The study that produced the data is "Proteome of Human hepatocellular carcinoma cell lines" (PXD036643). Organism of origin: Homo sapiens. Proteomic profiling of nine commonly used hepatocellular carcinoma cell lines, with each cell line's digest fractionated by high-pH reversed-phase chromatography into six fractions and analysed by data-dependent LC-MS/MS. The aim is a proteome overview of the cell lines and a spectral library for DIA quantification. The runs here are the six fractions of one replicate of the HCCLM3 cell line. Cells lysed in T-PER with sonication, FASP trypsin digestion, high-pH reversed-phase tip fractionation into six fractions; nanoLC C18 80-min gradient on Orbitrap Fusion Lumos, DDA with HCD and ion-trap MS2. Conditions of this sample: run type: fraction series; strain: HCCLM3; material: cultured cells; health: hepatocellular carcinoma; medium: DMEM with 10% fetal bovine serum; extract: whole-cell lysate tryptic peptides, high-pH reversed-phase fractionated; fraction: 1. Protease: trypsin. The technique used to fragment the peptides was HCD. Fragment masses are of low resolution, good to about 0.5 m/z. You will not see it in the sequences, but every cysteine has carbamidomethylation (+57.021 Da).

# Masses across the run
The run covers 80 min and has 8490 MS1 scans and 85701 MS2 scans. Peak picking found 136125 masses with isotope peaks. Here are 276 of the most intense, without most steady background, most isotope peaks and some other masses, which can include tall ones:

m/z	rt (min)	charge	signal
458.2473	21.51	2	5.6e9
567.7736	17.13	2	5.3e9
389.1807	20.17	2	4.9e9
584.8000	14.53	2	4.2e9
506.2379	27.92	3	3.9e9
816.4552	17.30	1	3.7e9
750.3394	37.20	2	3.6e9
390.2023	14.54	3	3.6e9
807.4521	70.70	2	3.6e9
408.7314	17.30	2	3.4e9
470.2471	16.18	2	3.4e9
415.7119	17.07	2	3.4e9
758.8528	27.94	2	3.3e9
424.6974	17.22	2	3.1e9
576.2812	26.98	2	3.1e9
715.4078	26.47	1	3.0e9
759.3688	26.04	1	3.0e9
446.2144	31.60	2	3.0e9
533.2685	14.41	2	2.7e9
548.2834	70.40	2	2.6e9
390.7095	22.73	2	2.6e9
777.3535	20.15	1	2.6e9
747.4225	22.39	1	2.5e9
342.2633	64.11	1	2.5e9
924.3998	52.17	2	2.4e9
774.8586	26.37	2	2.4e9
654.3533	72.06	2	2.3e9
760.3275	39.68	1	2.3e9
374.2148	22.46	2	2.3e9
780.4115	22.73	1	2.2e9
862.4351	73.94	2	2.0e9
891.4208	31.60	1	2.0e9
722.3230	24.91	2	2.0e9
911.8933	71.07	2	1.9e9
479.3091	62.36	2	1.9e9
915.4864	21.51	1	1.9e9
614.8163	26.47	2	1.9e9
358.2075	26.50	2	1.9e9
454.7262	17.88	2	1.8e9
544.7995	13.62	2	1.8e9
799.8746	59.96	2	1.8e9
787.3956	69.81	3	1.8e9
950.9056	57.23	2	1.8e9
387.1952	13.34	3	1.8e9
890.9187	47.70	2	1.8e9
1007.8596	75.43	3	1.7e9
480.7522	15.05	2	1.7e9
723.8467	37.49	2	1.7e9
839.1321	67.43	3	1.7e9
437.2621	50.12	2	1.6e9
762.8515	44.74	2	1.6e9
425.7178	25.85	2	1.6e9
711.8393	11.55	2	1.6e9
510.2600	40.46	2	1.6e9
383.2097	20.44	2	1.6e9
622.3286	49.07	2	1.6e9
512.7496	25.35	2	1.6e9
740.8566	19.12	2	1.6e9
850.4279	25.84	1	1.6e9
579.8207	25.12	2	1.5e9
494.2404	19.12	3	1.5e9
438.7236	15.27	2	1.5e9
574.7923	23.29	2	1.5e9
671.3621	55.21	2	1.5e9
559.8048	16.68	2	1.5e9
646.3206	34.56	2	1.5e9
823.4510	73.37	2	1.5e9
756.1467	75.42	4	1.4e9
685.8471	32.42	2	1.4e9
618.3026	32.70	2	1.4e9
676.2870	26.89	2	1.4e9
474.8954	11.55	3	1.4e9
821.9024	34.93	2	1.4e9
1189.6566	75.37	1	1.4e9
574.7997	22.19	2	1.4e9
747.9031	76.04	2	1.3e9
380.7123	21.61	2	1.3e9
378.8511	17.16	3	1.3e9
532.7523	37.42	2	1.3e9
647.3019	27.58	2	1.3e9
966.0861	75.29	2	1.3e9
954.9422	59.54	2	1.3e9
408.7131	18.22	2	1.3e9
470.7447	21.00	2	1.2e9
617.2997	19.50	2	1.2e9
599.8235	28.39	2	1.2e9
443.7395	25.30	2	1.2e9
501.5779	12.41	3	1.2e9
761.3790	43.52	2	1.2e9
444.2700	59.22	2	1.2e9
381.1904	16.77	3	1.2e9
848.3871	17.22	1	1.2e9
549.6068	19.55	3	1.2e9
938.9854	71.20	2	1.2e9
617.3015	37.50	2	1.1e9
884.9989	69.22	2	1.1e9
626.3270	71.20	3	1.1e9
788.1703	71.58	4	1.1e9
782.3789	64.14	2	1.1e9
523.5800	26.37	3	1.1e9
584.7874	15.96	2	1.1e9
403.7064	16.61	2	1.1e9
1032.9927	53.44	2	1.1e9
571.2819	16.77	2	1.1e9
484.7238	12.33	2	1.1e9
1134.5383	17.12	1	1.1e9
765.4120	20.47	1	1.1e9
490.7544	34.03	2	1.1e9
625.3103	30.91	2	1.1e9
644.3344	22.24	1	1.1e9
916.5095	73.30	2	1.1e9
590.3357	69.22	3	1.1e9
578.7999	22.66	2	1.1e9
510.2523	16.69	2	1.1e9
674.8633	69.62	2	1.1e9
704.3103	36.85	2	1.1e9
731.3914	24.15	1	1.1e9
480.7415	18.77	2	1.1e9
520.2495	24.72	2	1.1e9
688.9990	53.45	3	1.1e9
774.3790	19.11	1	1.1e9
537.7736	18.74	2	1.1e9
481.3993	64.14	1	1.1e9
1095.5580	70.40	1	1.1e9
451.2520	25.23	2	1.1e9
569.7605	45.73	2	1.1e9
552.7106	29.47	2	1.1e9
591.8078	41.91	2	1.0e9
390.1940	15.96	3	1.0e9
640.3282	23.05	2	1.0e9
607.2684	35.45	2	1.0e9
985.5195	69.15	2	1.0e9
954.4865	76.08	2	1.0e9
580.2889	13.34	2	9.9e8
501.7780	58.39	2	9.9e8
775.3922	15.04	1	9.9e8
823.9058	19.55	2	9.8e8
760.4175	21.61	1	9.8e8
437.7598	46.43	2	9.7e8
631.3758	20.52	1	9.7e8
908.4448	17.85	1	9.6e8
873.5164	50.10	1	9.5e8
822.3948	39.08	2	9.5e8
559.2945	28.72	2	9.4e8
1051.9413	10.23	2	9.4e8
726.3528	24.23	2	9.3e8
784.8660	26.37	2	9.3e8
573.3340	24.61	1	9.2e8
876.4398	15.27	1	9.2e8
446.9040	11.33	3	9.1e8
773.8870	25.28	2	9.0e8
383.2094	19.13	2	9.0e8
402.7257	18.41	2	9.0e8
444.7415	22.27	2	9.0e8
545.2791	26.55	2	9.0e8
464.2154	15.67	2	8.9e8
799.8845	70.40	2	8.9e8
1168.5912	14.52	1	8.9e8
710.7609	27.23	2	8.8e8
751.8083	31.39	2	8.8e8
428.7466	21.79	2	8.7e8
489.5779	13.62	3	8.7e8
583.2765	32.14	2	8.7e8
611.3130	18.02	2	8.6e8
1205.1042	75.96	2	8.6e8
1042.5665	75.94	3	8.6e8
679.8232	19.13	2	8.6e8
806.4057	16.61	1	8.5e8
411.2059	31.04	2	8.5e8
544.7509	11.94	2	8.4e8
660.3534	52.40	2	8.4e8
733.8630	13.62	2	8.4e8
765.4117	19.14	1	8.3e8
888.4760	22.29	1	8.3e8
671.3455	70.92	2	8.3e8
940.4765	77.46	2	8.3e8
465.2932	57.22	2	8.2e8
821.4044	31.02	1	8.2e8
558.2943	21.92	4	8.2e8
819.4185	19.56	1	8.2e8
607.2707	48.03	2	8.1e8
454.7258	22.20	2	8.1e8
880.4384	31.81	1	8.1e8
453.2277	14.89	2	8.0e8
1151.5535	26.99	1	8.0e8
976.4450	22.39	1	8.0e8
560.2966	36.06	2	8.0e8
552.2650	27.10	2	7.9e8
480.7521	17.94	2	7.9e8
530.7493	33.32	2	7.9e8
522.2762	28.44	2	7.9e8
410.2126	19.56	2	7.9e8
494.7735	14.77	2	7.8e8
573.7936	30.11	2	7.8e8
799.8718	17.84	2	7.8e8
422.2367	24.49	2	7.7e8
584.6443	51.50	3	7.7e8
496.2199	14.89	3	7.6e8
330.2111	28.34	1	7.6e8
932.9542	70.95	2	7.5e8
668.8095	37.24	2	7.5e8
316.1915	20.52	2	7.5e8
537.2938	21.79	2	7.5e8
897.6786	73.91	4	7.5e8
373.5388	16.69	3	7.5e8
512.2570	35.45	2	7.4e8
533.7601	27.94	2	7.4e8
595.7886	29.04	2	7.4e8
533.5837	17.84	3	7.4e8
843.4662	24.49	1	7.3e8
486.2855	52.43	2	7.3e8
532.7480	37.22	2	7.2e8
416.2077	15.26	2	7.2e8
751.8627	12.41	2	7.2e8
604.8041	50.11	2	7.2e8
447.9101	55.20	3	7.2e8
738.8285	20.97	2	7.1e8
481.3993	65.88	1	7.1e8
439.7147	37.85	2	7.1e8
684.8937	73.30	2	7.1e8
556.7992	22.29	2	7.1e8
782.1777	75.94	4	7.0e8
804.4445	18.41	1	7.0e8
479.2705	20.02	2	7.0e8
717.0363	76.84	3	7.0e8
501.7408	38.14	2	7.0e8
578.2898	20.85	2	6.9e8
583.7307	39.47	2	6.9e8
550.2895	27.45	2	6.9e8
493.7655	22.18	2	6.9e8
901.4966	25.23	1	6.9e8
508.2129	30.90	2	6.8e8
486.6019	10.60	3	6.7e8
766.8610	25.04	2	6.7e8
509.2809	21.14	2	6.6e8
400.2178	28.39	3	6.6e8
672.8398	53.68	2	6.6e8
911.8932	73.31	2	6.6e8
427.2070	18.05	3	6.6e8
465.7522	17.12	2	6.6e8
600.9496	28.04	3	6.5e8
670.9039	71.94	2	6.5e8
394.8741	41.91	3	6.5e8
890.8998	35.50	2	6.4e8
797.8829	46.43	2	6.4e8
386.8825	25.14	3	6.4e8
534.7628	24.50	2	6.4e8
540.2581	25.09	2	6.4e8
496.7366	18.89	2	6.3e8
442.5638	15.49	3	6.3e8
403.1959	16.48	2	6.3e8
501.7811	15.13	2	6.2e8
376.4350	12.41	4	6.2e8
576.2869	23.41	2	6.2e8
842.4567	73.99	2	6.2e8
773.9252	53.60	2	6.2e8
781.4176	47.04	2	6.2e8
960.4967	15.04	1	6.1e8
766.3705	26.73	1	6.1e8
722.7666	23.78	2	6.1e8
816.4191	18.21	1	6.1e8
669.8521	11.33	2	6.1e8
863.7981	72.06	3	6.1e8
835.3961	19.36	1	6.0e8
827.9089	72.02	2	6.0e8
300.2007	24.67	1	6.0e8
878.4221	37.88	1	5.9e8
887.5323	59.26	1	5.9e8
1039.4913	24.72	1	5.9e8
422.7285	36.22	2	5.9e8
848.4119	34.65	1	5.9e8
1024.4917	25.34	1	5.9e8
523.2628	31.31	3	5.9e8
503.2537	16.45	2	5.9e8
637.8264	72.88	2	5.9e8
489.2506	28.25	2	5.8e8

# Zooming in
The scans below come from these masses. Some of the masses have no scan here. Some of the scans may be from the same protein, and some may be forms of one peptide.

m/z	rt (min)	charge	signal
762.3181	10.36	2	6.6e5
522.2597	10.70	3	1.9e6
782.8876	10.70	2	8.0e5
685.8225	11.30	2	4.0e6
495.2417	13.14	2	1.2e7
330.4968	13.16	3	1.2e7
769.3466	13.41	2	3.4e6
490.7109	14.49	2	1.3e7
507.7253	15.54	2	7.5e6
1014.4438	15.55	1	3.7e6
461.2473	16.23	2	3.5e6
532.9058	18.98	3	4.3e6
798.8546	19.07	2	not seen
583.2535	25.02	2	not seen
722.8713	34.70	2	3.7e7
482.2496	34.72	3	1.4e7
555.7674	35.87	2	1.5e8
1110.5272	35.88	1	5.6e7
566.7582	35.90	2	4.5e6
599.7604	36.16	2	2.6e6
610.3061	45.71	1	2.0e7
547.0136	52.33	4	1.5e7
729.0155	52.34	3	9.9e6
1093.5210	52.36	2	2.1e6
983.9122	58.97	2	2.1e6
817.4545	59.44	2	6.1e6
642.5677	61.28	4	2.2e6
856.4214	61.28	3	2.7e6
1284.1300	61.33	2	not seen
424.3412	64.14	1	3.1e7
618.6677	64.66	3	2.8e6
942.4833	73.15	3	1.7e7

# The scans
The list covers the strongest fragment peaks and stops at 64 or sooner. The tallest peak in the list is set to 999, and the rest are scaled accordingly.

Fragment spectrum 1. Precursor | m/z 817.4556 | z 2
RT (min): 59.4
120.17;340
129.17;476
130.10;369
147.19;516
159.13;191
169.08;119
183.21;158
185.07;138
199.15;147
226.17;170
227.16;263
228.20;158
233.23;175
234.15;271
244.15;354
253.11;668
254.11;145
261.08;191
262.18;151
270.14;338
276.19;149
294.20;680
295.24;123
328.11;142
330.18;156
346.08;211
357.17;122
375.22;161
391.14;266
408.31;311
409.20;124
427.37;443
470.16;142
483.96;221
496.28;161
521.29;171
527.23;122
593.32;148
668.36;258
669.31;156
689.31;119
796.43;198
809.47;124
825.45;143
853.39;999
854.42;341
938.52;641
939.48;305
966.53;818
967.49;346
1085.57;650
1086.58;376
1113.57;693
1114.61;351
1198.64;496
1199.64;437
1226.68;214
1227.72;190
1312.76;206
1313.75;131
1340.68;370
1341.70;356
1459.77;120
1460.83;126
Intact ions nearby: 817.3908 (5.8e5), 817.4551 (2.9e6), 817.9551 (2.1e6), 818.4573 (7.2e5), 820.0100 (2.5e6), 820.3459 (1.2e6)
Match: LRPETAQGIFLNFK
Estimated probability: 0.99
Competing matches: none
Source protein: Glycine--tRNA ligase (GARS1, P41250)
What each peak is: 120.17 immonium F, 129.17 y1-H2O, 147.19 y1, 253.11 b2-NH3, 270.14 b2, 276.19 y2-H2O, 294.20 y2, 391.14 y3-NH3, 408.31 y3, 427.37 b8 2+, 483.96 y8 2+ or b9 2+, 496.28 b4, 521.29 y4, 668.36 b6 or y5, 796.43 b7, 825.45 a8, 853.39 b8, 854.42 b8 M+1, 966.53 y8, 967.49 y8 M+1, 1113.57 b10, 1114.61 b10 M+1, 1226.68 b11, 1227.72 b11 M+1, 1312.76 a12, 1340.68 b12, 1341.70 b12 M+1, 1459.77 a13

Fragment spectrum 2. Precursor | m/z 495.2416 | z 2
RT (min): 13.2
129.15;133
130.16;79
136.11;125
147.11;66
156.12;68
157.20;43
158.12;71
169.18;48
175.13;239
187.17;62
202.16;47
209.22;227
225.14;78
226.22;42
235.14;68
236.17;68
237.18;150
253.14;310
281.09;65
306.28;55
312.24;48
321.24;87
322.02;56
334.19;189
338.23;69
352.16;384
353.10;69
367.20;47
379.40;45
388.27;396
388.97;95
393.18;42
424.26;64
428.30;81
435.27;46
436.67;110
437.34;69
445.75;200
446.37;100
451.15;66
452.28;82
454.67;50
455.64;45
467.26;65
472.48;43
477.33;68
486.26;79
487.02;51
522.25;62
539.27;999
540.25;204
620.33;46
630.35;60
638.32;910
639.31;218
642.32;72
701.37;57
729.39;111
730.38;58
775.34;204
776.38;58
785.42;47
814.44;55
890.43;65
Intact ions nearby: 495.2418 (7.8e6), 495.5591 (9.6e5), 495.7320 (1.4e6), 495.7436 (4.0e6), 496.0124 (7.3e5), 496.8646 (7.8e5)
Match: VDHVSNYR
Estimated probability: 0.99
Competing matches: none
Source protein: RNA-binding motif protein, X-linked 2 (RBMX2, Q9Y388)
What each peak is: 136.11 immonium Y, 158.12 y1-NH3, 175.13 y1, 187.17 a2, 321.24 y2-NH3, 334.19 b3-H2O, 338.23 y2, 352.16 b3, 353.10 b3 M+1, 388.27 y6 2+, 435.27 y3-NH3, 436.67 y7-H2O 2+, 445.75 y7 2+, 451.15 b4, 452.28 y3, 486.26 p-H2O 2+, 522.25 y4-NH3, 539.27 y4, 540.25 y4 M+1, 620.33 y5-H2O, 638.32 y5, 639.31 y5 M+1, 775.34 y6, 776.38 y6 M+1, 890.43 y7

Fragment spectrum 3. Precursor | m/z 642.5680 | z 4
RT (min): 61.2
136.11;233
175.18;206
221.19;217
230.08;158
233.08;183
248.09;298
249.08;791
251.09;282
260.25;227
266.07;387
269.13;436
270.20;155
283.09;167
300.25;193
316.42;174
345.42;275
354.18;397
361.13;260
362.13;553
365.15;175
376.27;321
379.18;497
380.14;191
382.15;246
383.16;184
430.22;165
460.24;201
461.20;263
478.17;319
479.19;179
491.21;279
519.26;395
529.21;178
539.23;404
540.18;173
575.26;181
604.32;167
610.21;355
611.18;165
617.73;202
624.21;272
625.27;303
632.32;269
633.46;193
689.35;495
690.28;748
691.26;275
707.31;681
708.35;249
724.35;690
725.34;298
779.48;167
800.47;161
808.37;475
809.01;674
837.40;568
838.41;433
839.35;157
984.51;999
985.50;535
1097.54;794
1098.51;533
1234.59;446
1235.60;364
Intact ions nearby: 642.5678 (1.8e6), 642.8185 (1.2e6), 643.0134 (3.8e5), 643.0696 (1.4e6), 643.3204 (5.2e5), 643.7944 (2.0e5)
Match: QHIVNDMNPGNLHLFINAYNSR
Estimated probability: 0.99
Competing matches: none
Source protein: Protein NDRG1 (NDRG1, Q92597)
What each peak is: 136.11 immonium Y, 175.18 y1, 248.09 b2-H2O, 249.08 b2-NH3, 266.07 b2, 354.18 b6 2+, 361.13 b3-H2O, 362.13 b3-NH3, 376.27 y3, 379.18 b3, 460.24 b4-H2O, 461.20 b4-NH3, 478.17 b4, 491.21 b13 3+, 539.23 y4, 540.18 y4 M+1, 575.26 b5-NH3, 610.21 y5, 611.18 y5 M+1, 617.73 y10 2+, 689.35 b6-H2O, 690.28 b6-NH3, 691.26 b6-NH3 M+1, 707.31 b6, 708.35 b6 M+1, 724.35 y6, 725.34 y6 M+1, 808.37 y14 2+, 837.40 y7, 984.51 y8, 985.50 y8 M+1, 1097.54 y9, 1098.51 y9 M+1, 1234.59 y10, 1235.60 y10 M+1

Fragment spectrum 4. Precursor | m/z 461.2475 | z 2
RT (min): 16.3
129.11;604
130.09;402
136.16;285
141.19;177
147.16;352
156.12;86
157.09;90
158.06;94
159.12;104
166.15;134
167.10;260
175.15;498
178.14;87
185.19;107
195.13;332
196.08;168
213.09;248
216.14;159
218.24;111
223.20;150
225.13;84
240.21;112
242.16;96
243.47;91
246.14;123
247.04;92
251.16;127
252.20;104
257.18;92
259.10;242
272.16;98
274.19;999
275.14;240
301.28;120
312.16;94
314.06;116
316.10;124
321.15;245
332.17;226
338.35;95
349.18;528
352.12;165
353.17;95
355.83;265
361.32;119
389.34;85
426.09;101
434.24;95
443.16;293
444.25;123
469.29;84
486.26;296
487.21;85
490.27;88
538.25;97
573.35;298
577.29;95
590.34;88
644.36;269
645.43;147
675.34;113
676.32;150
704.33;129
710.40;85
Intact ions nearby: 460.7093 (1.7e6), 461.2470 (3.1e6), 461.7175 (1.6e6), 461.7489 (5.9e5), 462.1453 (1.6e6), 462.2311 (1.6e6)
Match: KFRDEAR
Estimated probability: 0.80
Competing matches: none
Source protein: Mitochondrial import inner membrane translocase subunit TIM44 (TIMM44, O43615), if the peptide is right
What each peak is: 157.09 y1-H2O, 175.15 y1, 246.14 y2, 259.10 b2-NH3, 274.19 b4 2+, 490.27 y4, 676.32 b5

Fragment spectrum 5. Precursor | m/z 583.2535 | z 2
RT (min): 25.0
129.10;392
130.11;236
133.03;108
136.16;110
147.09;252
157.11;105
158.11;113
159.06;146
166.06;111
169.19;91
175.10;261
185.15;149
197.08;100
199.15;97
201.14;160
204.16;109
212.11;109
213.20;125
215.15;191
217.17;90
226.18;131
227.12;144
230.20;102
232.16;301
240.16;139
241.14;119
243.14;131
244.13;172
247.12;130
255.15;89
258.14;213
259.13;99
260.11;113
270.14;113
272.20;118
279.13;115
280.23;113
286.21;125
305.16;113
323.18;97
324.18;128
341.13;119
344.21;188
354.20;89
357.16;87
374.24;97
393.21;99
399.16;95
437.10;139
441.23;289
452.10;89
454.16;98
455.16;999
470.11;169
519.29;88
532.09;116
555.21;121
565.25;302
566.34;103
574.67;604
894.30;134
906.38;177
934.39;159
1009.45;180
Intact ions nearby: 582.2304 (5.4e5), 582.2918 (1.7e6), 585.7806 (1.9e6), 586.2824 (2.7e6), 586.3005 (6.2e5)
Match: RDEMWSEGR
Estimated probability: 0.99
Competing matches: none
Source protein: Isoform 2 of Periphilin-1 (PPHLN1, Q8NEY8-2)
What each peak is: 129.10 a1, 157.11 y1-H2O, 158.11 y1-NH3, 159.06 immonium W, 175.10 y1, 215.15 y2-NH3, 232.16 y2, 244.13 a2, 255.15 b2-NH3, 272.20 b2, 344.21 y3-NH3, 574.67 p-H2O 2+, 894.30 y7, 934.39 b7, 1009.45 y8

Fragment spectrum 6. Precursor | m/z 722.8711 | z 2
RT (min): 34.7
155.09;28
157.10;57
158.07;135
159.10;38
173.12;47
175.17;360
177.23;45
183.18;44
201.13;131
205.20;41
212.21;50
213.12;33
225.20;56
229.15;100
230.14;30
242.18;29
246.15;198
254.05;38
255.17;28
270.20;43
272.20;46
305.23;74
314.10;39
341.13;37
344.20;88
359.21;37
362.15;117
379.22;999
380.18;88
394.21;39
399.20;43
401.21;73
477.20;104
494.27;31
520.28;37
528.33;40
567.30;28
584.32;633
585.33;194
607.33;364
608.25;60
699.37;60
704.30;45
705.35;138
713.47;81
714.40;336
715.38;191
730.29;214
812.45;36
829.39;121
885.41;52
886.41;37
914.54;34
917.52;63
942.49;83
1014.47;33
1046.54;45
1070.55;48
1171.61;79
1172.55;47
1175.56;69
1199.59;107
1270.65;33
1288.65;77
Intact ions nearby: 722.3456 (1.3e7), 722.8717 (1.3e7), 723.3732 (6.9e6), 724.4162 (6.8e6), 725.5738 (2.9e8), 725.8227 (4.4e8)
Match: RLEESDVLQEAR
Estimated probability: 0.99
Competing matches: none
Source protein: Mitochondrial import inner membrane translocase subunit TIM44 (TIMM44, O43615)
What each peak is: 157.10 y1-H2O, 158.07 y1-NH3, 175.17 y1, 229.15 y2-NH3, 242.18 a2, 246.15 y2, 270.20 b2, 399.20 b3, 528.33 b4, 715.38 y6, 730.29 b6, 829.39 b7, 914.54 a8, 917.52 y8, 942.49 b8, 1046.54 y9, 1070.55 b9, 1171.61 a10, 1175.56 y10, 1199.59 b10, 1288.65 y11

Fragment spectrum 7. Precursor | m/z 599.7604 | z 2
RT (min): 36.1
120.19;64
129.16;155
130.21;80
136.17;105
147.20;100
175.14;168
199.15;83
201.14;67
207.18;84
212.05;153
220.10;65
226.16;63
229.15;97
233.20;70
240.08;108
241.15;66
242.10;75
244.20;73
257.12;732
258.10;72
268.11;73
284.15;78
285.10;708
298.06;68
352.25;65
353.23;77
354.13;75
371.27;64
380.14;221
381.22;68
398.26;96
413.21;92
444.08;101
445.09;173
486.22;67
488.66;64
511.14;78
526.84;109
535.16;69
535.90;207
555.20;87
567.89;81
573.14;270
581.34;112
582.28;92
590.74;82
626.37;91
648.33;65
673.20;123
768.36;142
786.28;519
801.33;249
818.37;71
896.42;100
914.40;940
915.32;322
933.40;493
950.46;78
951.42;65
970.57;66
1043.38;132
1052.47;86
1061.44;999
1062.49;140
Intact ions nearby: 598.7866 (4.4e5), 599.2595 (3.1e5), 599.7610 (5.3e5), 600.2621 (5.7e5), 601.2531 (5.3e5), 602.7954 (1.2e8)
Match: HFILDECDK + a sodium ion in place of a proton (+21.982 Da) (site open)
Estimated probability: 0.90
Competing matches: none
Source protein: Spliceosome RNA helicase DDX39B (DDX39B, Q13838)
What each peak is: 120.19 immonium F, 129.16 y1-H2O, 147.20 y1, 257.12 a2, 268.11 b2-NH3, 284.15 y2, 285.10 b2, 380.14 b3-H2O, 381.22 b3-H2O M+1, 398.26 b3, 444.08 y3, 511.14 b4, 526.84 b8 2+, 555.20 y4-H2O, 573.14 y4, 590.74 p-H2O 2+, 626.37 b5, 801.33 y6, 896.42 y7-H2O, 914.40 y7, 1043.38 y8-H2O, 1052.47 b8, 1061.44 y8, 1062.49 y8 M+1

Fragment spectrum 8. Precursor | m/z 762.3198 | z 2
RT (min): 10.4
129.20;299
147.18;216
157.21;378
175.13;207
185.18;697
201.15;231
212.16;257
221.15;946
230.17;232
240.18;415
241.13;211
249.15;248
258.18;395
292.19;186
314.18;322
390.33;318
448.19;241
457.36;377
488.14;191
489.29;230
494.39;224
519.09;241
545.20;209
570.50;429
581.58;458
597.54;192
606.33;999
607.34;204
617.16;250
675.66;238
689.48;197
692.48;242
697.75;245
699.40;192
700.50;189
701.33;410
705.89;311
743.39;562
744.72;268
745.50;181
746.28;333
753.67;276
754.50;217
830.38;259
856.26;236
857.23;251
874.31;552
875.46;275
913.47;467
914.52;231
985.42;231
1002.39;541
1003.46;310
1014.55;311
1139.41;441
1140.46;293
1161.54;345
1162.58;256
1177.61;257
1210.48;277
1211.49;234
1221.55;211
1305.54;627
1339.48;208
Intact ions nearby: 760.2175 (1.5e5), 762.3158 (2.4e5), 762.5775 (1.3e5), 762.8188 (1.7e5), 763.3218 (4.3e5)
Match: LAEAHQQECCQK plus a sodium ion in place of a proton (+21.982 Da), site not determined
Estimated probability: 0.90
Competing matches: none
Source protein: Sorting nexin-5 (SNX5, Q9Y5X3)
What each peak is: 147.18 y1, 157.21 a2, 185.18 b2, 258.18 y2-NH3, 314.18 b3, 545.20 b9 2+, 570.50 y8 2+, 689.48 b11 2+, 705.89 y11 2+, 746.28 y5, 874.31 y6, 875.46 y6 M+1, 985.42 y7-NH3, 1002.39 y7, 1003.46 y7 M+1, 1139.41 y8, 1140.46 y8 M+1, 1210.48 y9, 1211.49 y9 M+1, 1339.48 y10

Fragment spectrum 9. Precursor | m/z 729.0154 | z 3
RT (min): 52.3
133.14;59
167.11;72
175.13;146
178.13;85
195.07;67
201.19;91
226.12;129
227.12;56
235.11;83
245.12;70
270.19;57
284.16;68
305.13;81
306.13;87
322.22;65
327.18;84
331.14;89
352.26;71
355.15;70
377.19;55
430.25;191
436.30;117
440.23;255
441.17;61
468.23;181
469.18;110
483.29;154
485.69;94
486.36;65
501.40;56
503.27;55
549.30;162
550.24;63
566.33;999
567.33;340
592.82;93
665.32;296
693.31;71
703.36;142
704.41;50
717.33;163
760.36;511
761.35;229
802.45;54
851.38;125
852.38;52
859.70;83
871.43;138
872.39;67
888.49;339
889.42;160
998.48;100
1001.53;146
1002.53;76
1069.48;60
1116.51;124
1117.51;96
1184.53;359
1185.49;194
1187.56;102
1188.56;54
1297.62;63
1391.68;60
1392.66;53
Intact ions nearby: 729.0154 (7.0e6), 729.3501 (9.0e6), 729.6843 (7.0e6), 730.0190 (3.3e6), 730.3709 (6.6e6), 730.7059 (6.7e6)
Match: LGCHPQTGFADIQGHPFFR
Estimated probability: 0.99
Competing matches: none
Source protein: Protein kinase C iota type (PRKCI, P41743)
What each peak is: 175.13 y1, 305.13 y2-NH3, 322.22 y2, 331.14 b3, 352.26 y5 2+, 440.23 a4, 468.23 b4, 501.40 y8 2+, 549.30 y4-NH3, 550.24 y4-NH3 M+1, 566.33 y4, 567.33 y4 M+1, 592.82 b11 2+, 693.31 b6, 703.36 y5, 760.36 y6, 761.35 y6 M+1, 851.38 b8, 852.38 b8 M+1, 859.70 y15 2+, 871.43 y7-NH3, 872.39 y7-NH3 M+1, 888.49 y7, 889.42 y7 M+1, 998.48 b9, 1001.53 y8, 1002.53 y8 M+1, 1069.48 b10, 1116.51 y9, 1117.51 y9 M+1, 1184.53 b11, 1185.49 b11 M+1, 1187.56 y10, 1188.56 y10 M+1, 1297.62 b12, 1391.68 y12, 1392.66 y12 M+1

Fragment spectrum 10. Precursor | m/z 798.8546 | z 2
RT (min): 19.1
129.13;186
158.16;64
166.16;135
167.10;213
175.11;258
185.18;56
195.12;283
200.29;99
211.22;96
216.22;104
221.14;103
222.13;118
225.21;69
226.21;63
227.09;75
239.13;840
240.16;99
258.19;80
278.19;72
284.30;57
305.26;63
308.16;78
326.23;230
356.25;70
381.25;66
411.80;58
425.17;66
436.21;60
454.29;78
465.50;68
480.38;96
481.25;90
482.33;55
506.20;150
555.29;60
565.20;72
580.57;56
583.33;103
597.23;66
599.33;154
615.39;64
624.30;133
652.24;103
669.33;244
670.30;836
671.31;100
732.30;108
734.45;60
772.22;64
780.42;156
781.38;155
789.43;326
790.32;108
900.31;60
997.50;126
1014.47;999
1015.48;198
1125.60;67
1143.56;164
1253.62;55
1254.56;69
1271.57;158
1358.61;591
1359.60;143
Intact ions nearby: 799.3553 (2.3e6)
Match: THSQEPQGPEAMER
Estimated probability: 0.99
Competing matches: none
Source protein: DNA-directed RNA polymerase I subunit RPA1 (POLR1A, O95602)
What each peak is: 158.16 y1-NH3, 175.11 y1, 211.22 a2, 221.14 b2-H2O, 222.13 b2-NH3, 239.13 b2, 308.16 b3-H2O, 326.23 b3, 436.21 b4-H2O, 454.29 b4, 506.20 y4, 555.29 a5, 565.20 b5-H2O, 583.33 b5, 652.24 a6, 732.30 y6, 789.43 y7, 900.31 y8-NH3, 997.50 y9-NH3, 1014.47 y9, 1015.48 y9 M+1, 1125.60 y10-H2O, 1143.56 y10, 1253.62 y11-H2O, 1254.56 y11-NH3, 1271.57 y11, 1358.61 y12, 1359.60 y12 M+1

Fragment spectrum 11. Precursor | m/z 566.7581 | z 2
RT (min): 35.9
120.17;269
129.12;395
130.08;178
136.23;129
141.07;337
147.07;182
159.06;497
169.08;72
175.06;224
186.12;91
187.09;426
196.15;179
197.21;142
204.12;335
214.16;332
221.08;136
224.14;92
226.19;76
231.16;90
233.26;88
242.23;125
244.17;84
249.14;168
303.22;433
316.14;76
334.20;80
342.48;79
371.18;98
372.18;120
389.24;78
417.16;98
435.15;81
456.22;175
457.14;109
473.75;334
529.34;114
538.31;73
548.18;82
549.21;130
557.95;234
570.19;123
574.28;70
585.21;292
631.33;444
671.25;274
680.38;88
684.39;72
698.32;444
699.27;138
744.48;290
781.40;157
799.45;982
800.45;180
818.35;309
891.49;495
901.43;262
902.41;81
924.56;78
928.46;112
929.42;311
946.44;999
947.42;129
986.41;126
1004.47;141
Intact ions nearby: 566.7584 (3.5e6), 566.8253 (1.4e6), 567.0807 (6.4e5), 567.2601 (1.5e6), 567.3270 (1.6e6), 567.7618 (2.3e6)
Match: GEFTIETEGK + a sodium ion in place of a proton (+21.982 Da) (site open)
Estimated probability: 0.90
Competing matches: none
Source protein: Glycine--tRNA ligase (GARS1, P41250)
What each peak is: 120.17 immonium F, 129.12 y1-H2O, 147.07 y1, 159.06 a2, 169.08 b2-H2O, 186.12 y2-H2O, 187.09 b2, 204.12 y2, 334.20 b3, 417.16 b4-H2O or y4-NH3, 435.15 b4, 473.75 y8 2+, 538.31 y9 2+, 548.18 b5, 557.95 p-H2O 2+, 585.21 y5, 671.25 a6, 698.32 y6, 781.40 y7-H2O, 799.45 y7, 800.45 y7 M+1, 901.43 a8, 928.46 y8-H2O, 929.42 b8, 946.44 y8, 947.42 y8 M+1, 986.41 b9

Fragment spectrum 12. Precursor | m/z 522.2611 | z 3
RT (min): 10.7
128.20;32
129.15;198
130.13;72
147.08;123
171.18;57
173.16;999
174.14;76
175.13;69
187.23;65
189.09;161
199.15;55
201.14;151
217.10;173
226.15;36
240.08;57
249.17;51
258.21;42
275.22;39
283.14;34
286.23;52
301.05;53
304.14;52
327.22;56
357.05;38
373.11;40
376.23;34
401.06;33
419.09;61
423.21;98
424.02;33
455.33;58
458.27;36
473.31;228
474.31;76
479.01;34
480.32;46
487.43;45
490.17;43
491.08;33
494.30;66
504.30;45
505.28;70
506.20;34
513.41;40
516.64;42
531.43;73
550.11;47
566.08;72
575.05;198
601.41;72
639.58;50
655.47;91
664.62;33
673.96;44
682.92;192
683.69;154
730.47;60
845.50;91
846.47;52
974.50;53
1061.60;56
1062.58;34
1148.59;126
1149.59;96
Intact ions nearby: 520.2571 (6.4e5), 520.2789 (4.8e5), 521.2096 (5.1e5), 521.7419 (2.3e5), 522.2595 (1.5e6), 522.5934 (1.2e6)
Match: SLSESSEDEKPTKK
Estimated probability: 0.99
Competing matches: none
Source protein: RNA-binding motif protein, X-linked 2 (RBMX2, Q9Y388)
What each peak is: 129.15 y1-H2O, 147.08 y1, 173.16 a2, 189.09 y3 2+, 201.14 b2, 258.21 y2-NH3, 275.22 y2, 376.23 y3, 423.21 y7 2+, 455.33 y4-H2O, 473.31 y4, 474.31 y4 M+1, 504.30 b5, 531.43 y9 2+, 575.05 y10 2+, 601.41 y5, 682.92 y12 2+, 730.47 y6, 845.50 y7, 846.47 y7 M+1, 974.50 y8, 1061.60 y9, 1062.58 y9 M+1, 1148.59 y10, 1149.59 y10 M+1

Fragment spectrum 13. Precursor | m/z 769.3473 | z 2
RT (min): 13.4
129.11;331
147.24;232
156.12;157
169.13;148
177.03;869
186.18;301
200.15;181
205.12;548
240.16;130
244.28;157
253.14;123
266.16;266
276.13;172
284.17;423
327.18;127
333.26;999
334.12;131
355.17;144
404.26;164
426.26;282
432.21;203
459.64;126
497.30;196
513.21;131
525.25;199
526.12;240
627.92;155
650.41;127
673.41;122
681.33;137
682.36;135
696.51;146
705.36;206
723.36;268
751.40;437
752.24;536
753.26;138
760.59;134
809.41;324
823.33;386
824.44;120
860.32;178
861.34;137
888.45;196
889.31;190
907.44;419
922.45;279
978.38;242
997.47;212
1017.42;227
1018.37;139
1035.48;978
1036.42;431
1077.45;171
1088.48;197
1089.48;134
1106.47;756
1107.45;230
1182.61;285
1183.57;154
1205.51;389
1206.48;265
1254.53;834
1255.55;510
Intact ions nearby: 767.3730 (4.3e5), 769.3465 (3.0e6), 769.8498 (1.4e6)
Match: GFQVAPEHHNDHK and a sodium ion in place of a proton (+21.982 Da), position not fixed by the fragments
Estimated probability: 0.90
Competing matches: none
Source protein: Cytoplasmic aconitate hydratase (ACO1, P21399)
What each peak is: 129.11 y1-H2O, 147.24 y1, 177.03 a2, 205.12 b2, 266.16 y2-H2O, 284.17 y2, 333.26 b3, 404.26 a4, 432.21 b4, 513.21 y4, 627.92 b11 2+, 650.41 y5, 696.51 b12 2+, 723.36 a7, 751.40 b7, 760.59 p-H2O 2+, 888.45 b8, 997.47 a9, 1017.42 y8-H2O, 1018.37 y8-H2O M+1, 1035.48 y8, 1036.42 y8 M+1, 1088.48 y9-H2O, 1106.47 y9, 1107.45 y9 M+1, 1205.51 y10, 1206.48 y10 M+1, 1254.53 b11, 1255.55 b11 M+1

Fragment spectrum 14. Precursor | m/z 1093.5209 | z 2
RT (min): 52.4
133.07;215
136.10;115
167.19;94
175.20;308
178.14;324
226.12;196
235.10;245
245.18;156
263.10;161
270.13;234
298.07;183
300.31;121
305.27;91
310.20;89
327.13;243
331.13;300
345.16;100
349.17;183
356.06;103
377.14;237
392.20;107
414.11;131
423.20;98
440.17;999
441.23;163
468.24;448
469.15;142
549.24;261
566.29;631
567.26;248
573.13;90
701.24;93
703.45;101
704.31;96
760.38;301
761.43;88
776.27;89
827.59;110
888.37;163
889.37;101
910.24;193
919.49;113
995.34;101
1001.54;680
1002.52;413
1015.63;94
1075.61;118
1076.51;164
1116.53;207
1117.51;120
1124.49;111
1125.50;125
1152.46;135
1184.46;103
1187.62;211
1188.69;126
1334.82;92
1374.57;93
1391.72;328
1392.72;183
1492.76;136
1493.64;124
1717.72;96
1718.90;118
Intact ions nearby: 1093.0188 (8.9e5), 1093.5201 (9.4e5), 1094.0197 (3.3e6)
Match: LGCHPQTGFADIQGHPFFR as its M+1 isotope
Estimated probability: 0.99
Competing matches: none
Source protein: Protein kinase C iota type (PRKCI, P41743)
What each peak is: 175.20 y1, 305.27 y2-NH3, 331.13 b3, 440.17 a4, 468.24 b4, 549.24 y4-NH3, 566.29 y4, 567.26 y4 M+1, 703.45 y5, 760.38 y6, 761.43 y6 M+1, 776.27 b7-H2O, 888.37 y7, 889.37 y7 M+1, 1001.54 y8, 1002.52 y8 M+1, 1116.53 y9, 1117.51 y9 M+1, 1184.46 b11, 1187.62 y10, 1188.69 y10 M+1, 1334.82 y11, 1391.72 y12, 1392.72 y12 M+1, 1492.76 y13, 1493.64 y13 M+1, 1717.72 y15, 1718.90 y15 M+1

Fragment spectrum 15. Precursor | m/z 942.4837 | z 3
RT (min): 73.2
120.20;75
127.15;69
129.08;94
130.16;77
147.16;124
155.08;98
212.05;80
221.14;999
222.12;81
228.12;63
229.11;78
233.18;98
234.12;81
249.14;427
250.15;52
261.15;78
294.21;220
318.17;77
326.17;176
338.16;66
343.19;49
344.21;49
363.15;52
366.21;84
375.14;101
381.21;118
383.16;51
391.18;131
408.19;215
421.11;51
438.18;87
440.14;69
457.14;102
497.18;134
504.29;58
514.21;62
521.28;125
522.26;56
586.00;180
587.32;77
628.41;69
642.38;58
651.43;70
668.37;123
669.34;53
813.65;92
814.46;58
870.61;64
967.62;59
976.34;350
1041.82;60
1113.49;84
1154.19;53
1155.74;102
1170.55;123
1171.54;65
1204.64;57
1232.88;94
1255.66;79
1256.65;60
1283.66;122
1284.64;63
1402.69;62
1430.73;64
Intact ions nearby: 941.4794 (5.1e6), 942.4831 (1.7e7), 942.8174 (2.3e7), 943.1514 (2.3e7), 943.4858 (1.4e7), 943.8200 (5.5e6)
Against scan 1, the neutral mass is about 1191.53 Da heavier. Recurring here: scan 1's y1, y2, y3 and y4.
Match: TFIGPGGNMPGYLRPETAQGIFLNFK
Estimated probability: 0.90
Competing matches: none
Source protein: Glycine--tRNA ligase (GARS1, P41250)
What each peak is: 120.20 immonium F, 129.08 y1-H2O, 147.16 y1, 221.14 a2, 249.14 b2, 261.15 y4 2+, 294.21 y2, 408.19 y3, 438.18 b9 2+, 504.29 y4-NH3, 521.28 y4, 522.26 y4 M+1, 668.37 y5, 669.34 y5 M+1, 976.34 y17 2+, 1041.82 y18 2+, 1155.74 y21 2+, 1232.88 y23 2+

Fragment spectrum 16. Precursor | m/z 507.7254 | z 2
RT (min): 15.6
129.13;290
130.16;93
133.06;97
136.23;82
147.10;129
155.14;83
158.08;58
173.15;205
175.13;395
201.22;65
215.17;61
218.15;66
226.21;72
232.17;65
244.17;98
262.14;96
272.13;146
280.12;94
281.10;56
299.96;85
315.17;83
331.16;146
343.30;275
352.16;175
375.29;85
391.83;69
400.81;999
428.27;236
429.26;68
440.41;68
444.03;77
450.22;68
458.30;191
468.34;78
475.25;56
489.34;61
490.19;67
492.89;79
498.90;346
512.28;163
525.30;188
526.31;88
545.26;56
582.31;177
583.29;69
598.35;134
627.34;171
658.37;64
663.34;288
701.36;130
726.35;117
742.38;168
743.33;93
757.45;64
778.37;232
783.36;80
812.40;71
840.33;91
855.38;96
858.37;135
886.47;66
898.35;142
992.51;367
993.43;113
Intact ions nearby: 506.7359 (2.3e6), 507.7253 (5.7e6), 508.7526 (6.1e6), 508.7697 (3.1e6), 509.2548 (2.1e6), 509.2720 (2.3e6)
Match: VDDSSGSIGR plus a sodium ion in place of a proton (+21.982 Da), site not determined
Estimated probability: 0.90
Competing matches: none
Source protein: Glycine--tRNA ligase (GARS1, P41250)
What each peak is: 158.08 y1-NH3, 175.13 y1, 232.17 y2, 352.16 b3, 400.81 y8 2+, 458.30 y9 2+, 489.34 y5, 498.90 p-H2O 2+, 663.34 y7, 812.40 a9, 840.33 b9, 898.35 y9-NH3

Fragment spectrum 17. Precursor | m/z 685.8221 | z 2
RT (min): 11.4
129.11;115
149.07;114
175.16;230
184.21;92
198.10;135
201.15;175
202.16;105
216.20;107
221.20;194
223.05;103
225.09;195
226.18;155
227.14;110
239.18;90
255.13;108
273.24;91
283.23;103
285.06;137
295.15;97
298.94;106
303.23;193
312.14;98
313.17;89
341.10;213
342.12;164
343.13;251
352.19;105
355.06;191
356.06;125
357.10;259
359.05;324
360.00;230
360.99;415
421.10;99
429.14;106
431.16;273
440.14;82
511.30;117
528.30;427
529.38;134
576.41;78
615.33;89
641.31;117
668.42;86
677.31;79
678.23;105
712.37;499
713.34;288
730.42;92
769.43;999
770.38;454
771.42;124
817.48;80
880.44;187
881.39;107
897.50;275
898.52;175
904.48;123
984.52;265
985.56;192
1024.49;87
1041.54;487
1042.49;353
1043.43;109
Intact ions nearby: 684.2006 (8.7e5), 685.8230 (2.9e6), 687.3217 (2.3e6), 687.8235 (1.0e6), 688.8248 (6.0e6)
Match: GGSQGSQGPSPQGAR
Estimated probability: 0.99
Competing matches: none
Source protein: Non-structural maintenance of chromosomes element 3 homolog (NSMCE3, Q96MG7)
What each peak is: 175.16 y1, 202.16 b3, 303.23 y3, 312.14 b4-H2O, 431.16 y4, 511.30 y5-NH3, 528.30 y5, 529.38 y5 M+1, 576.41 y12-H2O 2+, 615.33 y6, 641.31 b8-H2O, 712.37 y7, 713.34 y7 M+1, 769.43 y8, 770.38 y8 M+1, 880.44 y9-NH3, 881.39 y9-NH3 M+1, 897.50 y9, 898.52 y9 M+1, 984.52 y10, 985.56 y10 M+1, 1024.49 y11-NH3, 1041.54 y11, 1042.49 y11 M+1

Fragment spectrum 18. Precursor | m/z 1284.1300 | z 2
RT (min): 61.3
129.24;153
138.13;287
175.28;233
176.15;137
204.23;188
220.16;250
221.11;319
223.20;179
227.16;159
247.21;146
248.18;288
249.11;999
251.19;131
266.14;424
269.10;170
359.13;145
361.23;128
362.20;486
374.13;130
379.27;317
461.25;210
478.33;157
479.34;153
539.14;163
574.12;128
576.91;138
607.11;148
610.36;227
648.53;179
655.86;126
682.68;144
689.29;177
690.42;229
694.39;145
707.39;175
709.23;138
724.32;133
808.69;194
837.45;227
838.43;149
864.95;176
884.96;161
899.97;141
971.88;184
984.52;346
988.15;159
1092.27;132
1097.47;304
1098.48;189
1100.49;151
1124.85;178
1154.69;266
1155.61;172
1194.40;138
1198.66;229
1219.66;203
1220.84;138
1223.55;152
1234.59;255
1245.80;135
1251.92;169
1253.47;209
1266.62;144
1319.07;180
The same neutral mass as scan 3, at another charge and at about the same time. Recurring here: scan 3's y4, y5, y6, y7, y8, y9, y10 and y14 2+.
Match: QHIVNDMNPGNLHLFINAYNSR
Estimated probability: 0.99
Competing matches: none
Source protein: Protein NDRG1 (NDRG1, Q92597)
What each peak is: 175.28 y1, 248.18 b2-H2O, 249.11 b2-NH3, 266.14 b2, 361.23 b3-H2O, 362.20 b3-NH3, 379.27 b3, 461.25 b4-NH3, 478.33 b4, 539.14 y4, 610.36 y5, 689.29 b6-H2O, 690.42 b6-NH3, 707.39 b6, 724.32 y6, 808.69 y14 2+, 837.45 y7, 838.43 b7, 984.52 y8, 1097.47 y9, 1098.48 y9 M+1, 1234.59 y10

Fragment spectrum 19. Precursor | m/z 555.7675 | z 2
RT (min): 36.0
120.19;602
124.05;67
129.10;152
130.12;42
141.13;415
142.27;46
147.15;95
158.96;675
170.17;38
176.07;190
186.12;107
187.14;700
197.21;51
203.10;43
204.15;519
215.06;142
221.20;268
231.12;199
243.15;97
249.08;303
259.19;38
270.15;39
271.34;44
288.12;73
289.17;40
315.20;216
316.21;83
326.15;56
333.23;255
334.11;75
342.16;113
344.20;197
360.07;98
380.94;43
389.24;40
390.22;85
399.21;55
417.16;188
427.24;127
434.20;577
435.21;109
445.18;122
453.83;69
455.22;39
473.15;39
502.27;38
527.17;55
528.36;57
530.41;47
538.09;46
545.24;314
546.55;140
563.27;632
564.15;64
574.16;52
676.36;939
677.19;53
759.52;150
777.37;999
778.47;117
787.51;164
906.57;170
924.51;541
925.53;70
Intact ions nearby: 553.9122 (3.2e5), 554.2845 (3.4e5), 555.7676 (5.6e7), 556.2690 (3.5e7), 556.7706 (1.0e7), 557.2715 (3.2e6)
Relative to scan 11, this peptide measures about 21.98 Da lighter. Shared peaks include scan 11's b2, b3, b4, y1 and y2. Shifted by that mass: scan 11's y5 to 563.27, y6 to 676.36, y7 to 777.37, y8 to 924.51.
Match: GEFTIETEGK
Estimated probability: 0.99
Competing matches: none
Source protein: Glycine--tRNA ligase (GARS1, P41250)
What each peak is: 120.19 immonium F, 129.10 y1-H2O, 147.15 y1, 158.96 a2, 186.12 y2-H2O, 187.14 b2, 204.15 y2, 315.20 y3-H2O, 333.23 y3, 334.11 b3, 389.24 y7 2+, 417.16 b4-H2O, 434.20 y4, 435.21 b4, 530.41 b5-H2O, 563.27 y5, 564.15 y5 M+1, 676.36 y6, 777.37 y7, 924.51 y8, 925.53 y8 M+1

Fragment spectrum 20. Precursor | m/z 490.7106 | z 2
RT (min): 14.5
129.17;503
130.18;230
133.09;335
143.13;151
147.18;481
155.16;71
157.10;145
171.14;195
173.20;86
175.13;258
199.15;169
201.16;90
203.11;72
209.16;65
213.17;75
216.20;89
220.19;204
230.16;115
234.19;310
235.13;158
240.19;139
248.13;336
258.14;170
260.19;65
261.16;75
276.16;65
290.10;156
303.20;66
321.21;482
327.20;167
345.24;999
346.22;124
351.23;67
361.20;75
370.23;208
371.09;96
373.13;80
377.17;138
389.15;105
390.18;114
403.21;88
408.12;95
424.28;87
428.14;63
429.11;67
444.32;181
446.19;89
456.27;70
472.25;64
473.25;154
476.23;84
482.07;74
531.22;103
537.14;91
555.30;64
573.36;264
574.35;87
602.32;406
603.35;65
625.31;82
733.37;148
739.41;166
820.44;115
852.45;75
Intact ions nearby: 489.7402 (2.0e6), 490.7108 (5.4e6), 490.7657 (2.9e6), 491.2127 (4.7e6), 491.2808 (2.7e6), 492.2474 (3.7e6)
Match: CSCEVPTK
Estimated probability: 0.99
Competing matches: none
Source protein: Mitochondrial ribonuclease P catalytic subunit (PRORP, O15091)
What each peak is: 129.17 y1-H2O, 133.09 a1, 147.18 y1, 220.19 a2, 230.16 y2-H2O or b2-H2O, 248.13 b2 or y2, 327.20 y3-H2O, 345.24 y3, 390.18 b3-H2O, 408.12 b3, 444.32 y4, 537.14 b4, 555.30 y5-H2O, 573.36 y5, 574.35 y5 M+1, 733.37 y6, 820.44 y7

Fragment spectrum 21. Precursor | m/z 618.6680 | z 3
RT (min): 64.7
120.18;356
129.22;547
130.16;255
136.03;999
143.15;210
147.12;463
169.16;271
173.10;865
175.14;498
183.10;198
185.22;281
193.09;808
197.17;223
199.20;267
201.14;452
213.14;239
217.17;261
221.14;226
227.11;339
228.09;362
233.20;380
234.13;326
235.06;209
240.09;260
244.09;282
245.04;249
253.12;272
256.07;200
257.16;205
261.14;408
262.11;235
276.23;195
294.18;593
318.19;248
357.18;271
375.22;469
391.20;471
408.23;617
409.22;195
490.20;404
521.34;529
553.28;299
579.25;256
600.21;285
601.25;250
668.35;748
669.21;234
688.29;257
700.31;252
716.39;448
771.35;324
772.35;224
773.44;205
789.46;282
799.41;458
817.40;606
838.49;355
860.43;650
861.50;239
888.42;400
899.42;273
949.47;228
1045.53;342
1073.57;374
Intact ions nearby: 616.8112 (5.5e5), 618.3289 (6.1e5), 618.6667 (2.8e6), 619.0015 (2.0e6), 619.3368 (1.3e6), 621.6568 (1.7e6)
Relative to scan 1, this peptide measures about 220.09 Da heavier. Recurring here: scan 1's y1, y2, y3 and y4. Shifted by that mass: scan 1's b2 to 490.20 (b4 here), b4 to 716.39 (b6 here), b8 to 1073.57 (b10 here).
Match: GYLRPETAQGIFLNFK
Estimated probability: 0.99
Competing matches: none
Source protein: Glycine--tRNA ligase (GARS1, P41250)
What each peak is: 120.18 immonium F, 136.03 immonium Y, 147.12 y1, 193.09 a2, 221.14 b2, 261.14 y4 2+, 276.23 y2-H2O, 294.18 y2, 391.20 y6 2+ or y3-NH3, 408.23 y3, 490.20 b4, 521.34 y4, 668.35 y5, 669.21 y5 M+1, 716.39 b6, 789.46 a7, 799.41 b7-H2O, 817.40 b7 or y14 2+, 838.49 y7, 888.42 b8, 899.42 y15 2+, 949.47 y8-NH3, 1073.57 b10

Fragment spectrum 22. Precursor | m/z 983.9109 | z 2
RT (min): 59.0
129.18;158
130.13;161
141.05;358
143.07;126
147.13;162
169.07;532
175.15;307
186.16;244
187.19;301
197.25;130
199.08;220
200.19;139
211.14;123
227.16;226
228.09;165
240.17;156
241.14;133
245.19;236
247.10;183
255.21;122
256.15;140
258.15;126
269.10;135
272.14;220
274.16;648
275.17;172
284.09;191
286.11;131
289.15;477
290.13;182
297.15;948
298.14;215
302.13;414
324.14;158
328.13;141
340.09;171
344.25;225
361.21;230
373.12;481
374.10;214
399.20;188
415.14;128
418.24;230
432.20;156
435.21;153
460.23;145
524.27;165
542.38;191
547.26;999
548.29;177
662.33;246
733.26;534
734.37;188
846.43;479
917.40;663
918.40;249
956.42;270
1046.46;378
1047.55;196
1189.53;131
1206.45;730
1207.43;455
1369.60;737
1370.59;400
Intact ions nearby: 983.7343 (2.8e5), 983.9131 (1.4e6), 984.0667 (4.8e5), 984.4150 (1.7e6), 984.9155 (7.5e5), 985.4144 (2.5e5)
Match: DWPAQYCEALADEENR
Estimated probability: 0.99
Competing matches: none
Source protein: Non-structural maintenance of chromosomes element 3 homolog (NSMCE3, Q96MG7)
What each peak is: 175.15 y1, 272.14 y2-NH3, 274.16 a2, 284.09 b2-H2O, 289.15 y2, 302.13 b2, 399.20 b3, 418.24 y3, 547.26 y4, 548.29 y4 M+1, 662.33 y5, 733.26 y6, 734.37 y6 M+1, 846.43 y7, 917.40 y8, 918.40 y8 M+1, 1046.46 y9, 1047.55 y9 M+1, 1189.53 y10-NH3, 1206.45 y10, 1207.43 y10 M+1, 1369.60 y11, 1370.59 y11 M+1

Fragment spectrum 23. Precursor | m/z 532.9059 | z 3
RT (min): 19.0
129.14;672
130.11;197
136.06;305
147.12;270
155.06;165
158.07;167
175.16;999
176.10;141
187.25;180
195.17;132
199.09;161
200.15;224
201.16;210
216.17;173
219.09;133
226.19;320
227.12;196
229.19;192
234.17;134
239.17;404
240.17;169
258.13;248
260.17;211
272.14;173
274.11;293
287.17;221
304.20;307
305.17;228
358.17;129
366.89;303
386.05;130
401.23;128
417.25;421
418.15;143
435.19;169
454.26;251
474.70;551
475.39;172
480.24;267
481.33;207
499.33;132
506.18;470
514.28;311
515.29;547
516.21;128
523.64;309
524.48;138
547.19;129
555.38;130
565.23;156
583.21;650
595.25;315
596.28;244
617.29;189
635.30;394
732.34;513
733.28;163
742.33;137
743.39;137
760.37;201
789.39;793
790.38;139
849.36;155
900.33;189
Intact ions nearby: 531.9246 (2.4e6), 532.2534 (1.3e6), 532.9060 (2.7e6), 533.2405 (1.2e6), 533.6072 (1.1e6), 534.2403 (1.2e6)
The same neutral mass as scan 10, at another charge and at about the same time. The peaks in common include that scan's b2, b4, b5, y1, y4, y6 and y7.
Match: THSQEPQGPEAMER
Estimated probability: 0.99
Competing matches: none
Source protein: DNA-directed RNA polymerase I subunit RPA1 (POLR1A, O95602)
What each peak is: 175.16 y1, 239.17 b2, 287.17 y2-NH3, 304.20 y2, 366.89 y6 2+, 435.19 y3, 454.26 b4, 506.18 y4, 565.23 b5-H2O, 583.21 b5, 617.29 y5-H2O, 635.30 y5, 732.34 y6, 733.28 y6 M+1, 789.39 y7

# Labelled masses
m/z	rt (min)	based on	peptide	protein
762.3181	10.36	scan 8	LAEAHQQECCQK with a sodium ion in place of a proton (+21.982 Da); the site is not settled	SNX5
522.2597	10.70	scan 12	SLSESSEDEKPTKK	RBMX2
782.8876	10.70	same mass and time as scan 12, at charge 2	SLSESSEDEKPTKK	RBMX2
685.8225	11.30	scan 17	GGSQGSQGPSPQGAR	NSMCE3
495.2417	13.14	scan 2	VDHVSNYR	RBMX2
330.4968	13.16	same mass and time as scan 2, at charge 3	VDHVSNYR	RBMX2
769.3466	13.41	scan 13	GFQVAPEHHNDHK, carrying a sodium ion in place of a proton (+21.982 Da) at an undetermined site	ACO1
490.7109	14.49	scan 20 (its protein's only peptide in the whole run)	CSCEVPTK	PRORP (rests on one peptide)
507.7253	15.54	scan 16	VDDSSGSIGR plus a sodium ion in place of a proton (+21.982 Da), site not determined	GARS1
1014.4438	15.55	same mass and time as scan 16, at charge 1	VDDSSGSIGR, carrying a sodium ion in place of a proton (+21.982 Da) at an undetermined site	GARS1
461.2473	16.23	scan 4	KFRDEAR (uncertain)	TIMM44, if the peptide is right
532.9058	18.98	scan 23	THSQEPQGPEAMER	POLR1A
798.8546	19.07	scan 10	THSQEPQGPEAMER	POLR1A
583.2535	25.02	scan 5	RDEMWSEGR	PPHLN1
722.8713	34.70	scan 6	RLEESDVLQEAR	TIMM44
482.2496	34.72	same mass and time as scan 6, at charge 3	RLEESDVLQEAR	TIMM44
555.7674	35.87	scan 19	GEFTIETEGK	GARS1
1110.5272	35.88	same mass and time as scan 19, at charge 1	GEFTIETEGK	GARS1
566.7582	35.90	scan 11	GEFTIETEGK and a sodium ion in place of a proton (+21.982 Da), position not fixed by the fragments	GARS1
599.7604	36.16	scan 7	HFILDECDK + a sodium ion in place of a proton (+21.982 Da) (site open)	DDX39B
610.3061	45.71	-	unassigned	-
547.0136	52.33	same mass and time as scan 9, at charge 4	LGCHPQTGFADIQGHPFFR	PRKCI
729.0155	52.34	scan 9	LGCHPQTGFADIQGHPFFR	PRKCI
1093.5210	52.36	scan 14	LGCHPQTGFADIQGHPFFR as its M+1 isotope	PRKCI
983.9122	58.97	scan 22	DWPAQYCEALADEENR	NSMCE3
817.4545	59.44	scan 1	LRPETAQGIFLNFK	GARS1
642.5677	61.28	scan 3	QHIVNDMNPGNLHLFINAYNSR	NDRG1
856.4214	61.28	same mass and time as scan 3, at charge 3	QHIVNDMNPGNLHLFINAYNSR	NDRG1
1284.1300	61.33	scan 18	QHIVNDMNPGNLHLFINAYNSR	NDRG1
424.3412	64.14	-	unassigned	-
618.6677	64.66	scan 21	GYLRPETAQGIFLNFK	GARS1
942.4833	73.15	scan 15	TFIGPGGNMPGYLRPETAQGIFLNFK	GARS1

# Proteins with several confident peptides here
- Scans 1, 11, 15, 16, 19 and 21: 5 peptides of Glycine--tRNA ligase (GARS1, P41250). These scans cover residues 284-309, 538-547 and 647-656 of its 739 residues.
- Scans 2 and 12: 2 peptides of RNA-binding motif protein, X-linked 2 (RBMX2, Q9Y388). These scans cover residues 109-116 and 144-157 of its 322 residues.
- Scans 17 and 22: 2 peptides of Non-structural maintenance of chromosomes element 3 homolog (NSMCE3, Q96MG7). These scans cover residues 55-69 and 277-292 of its 304 residues.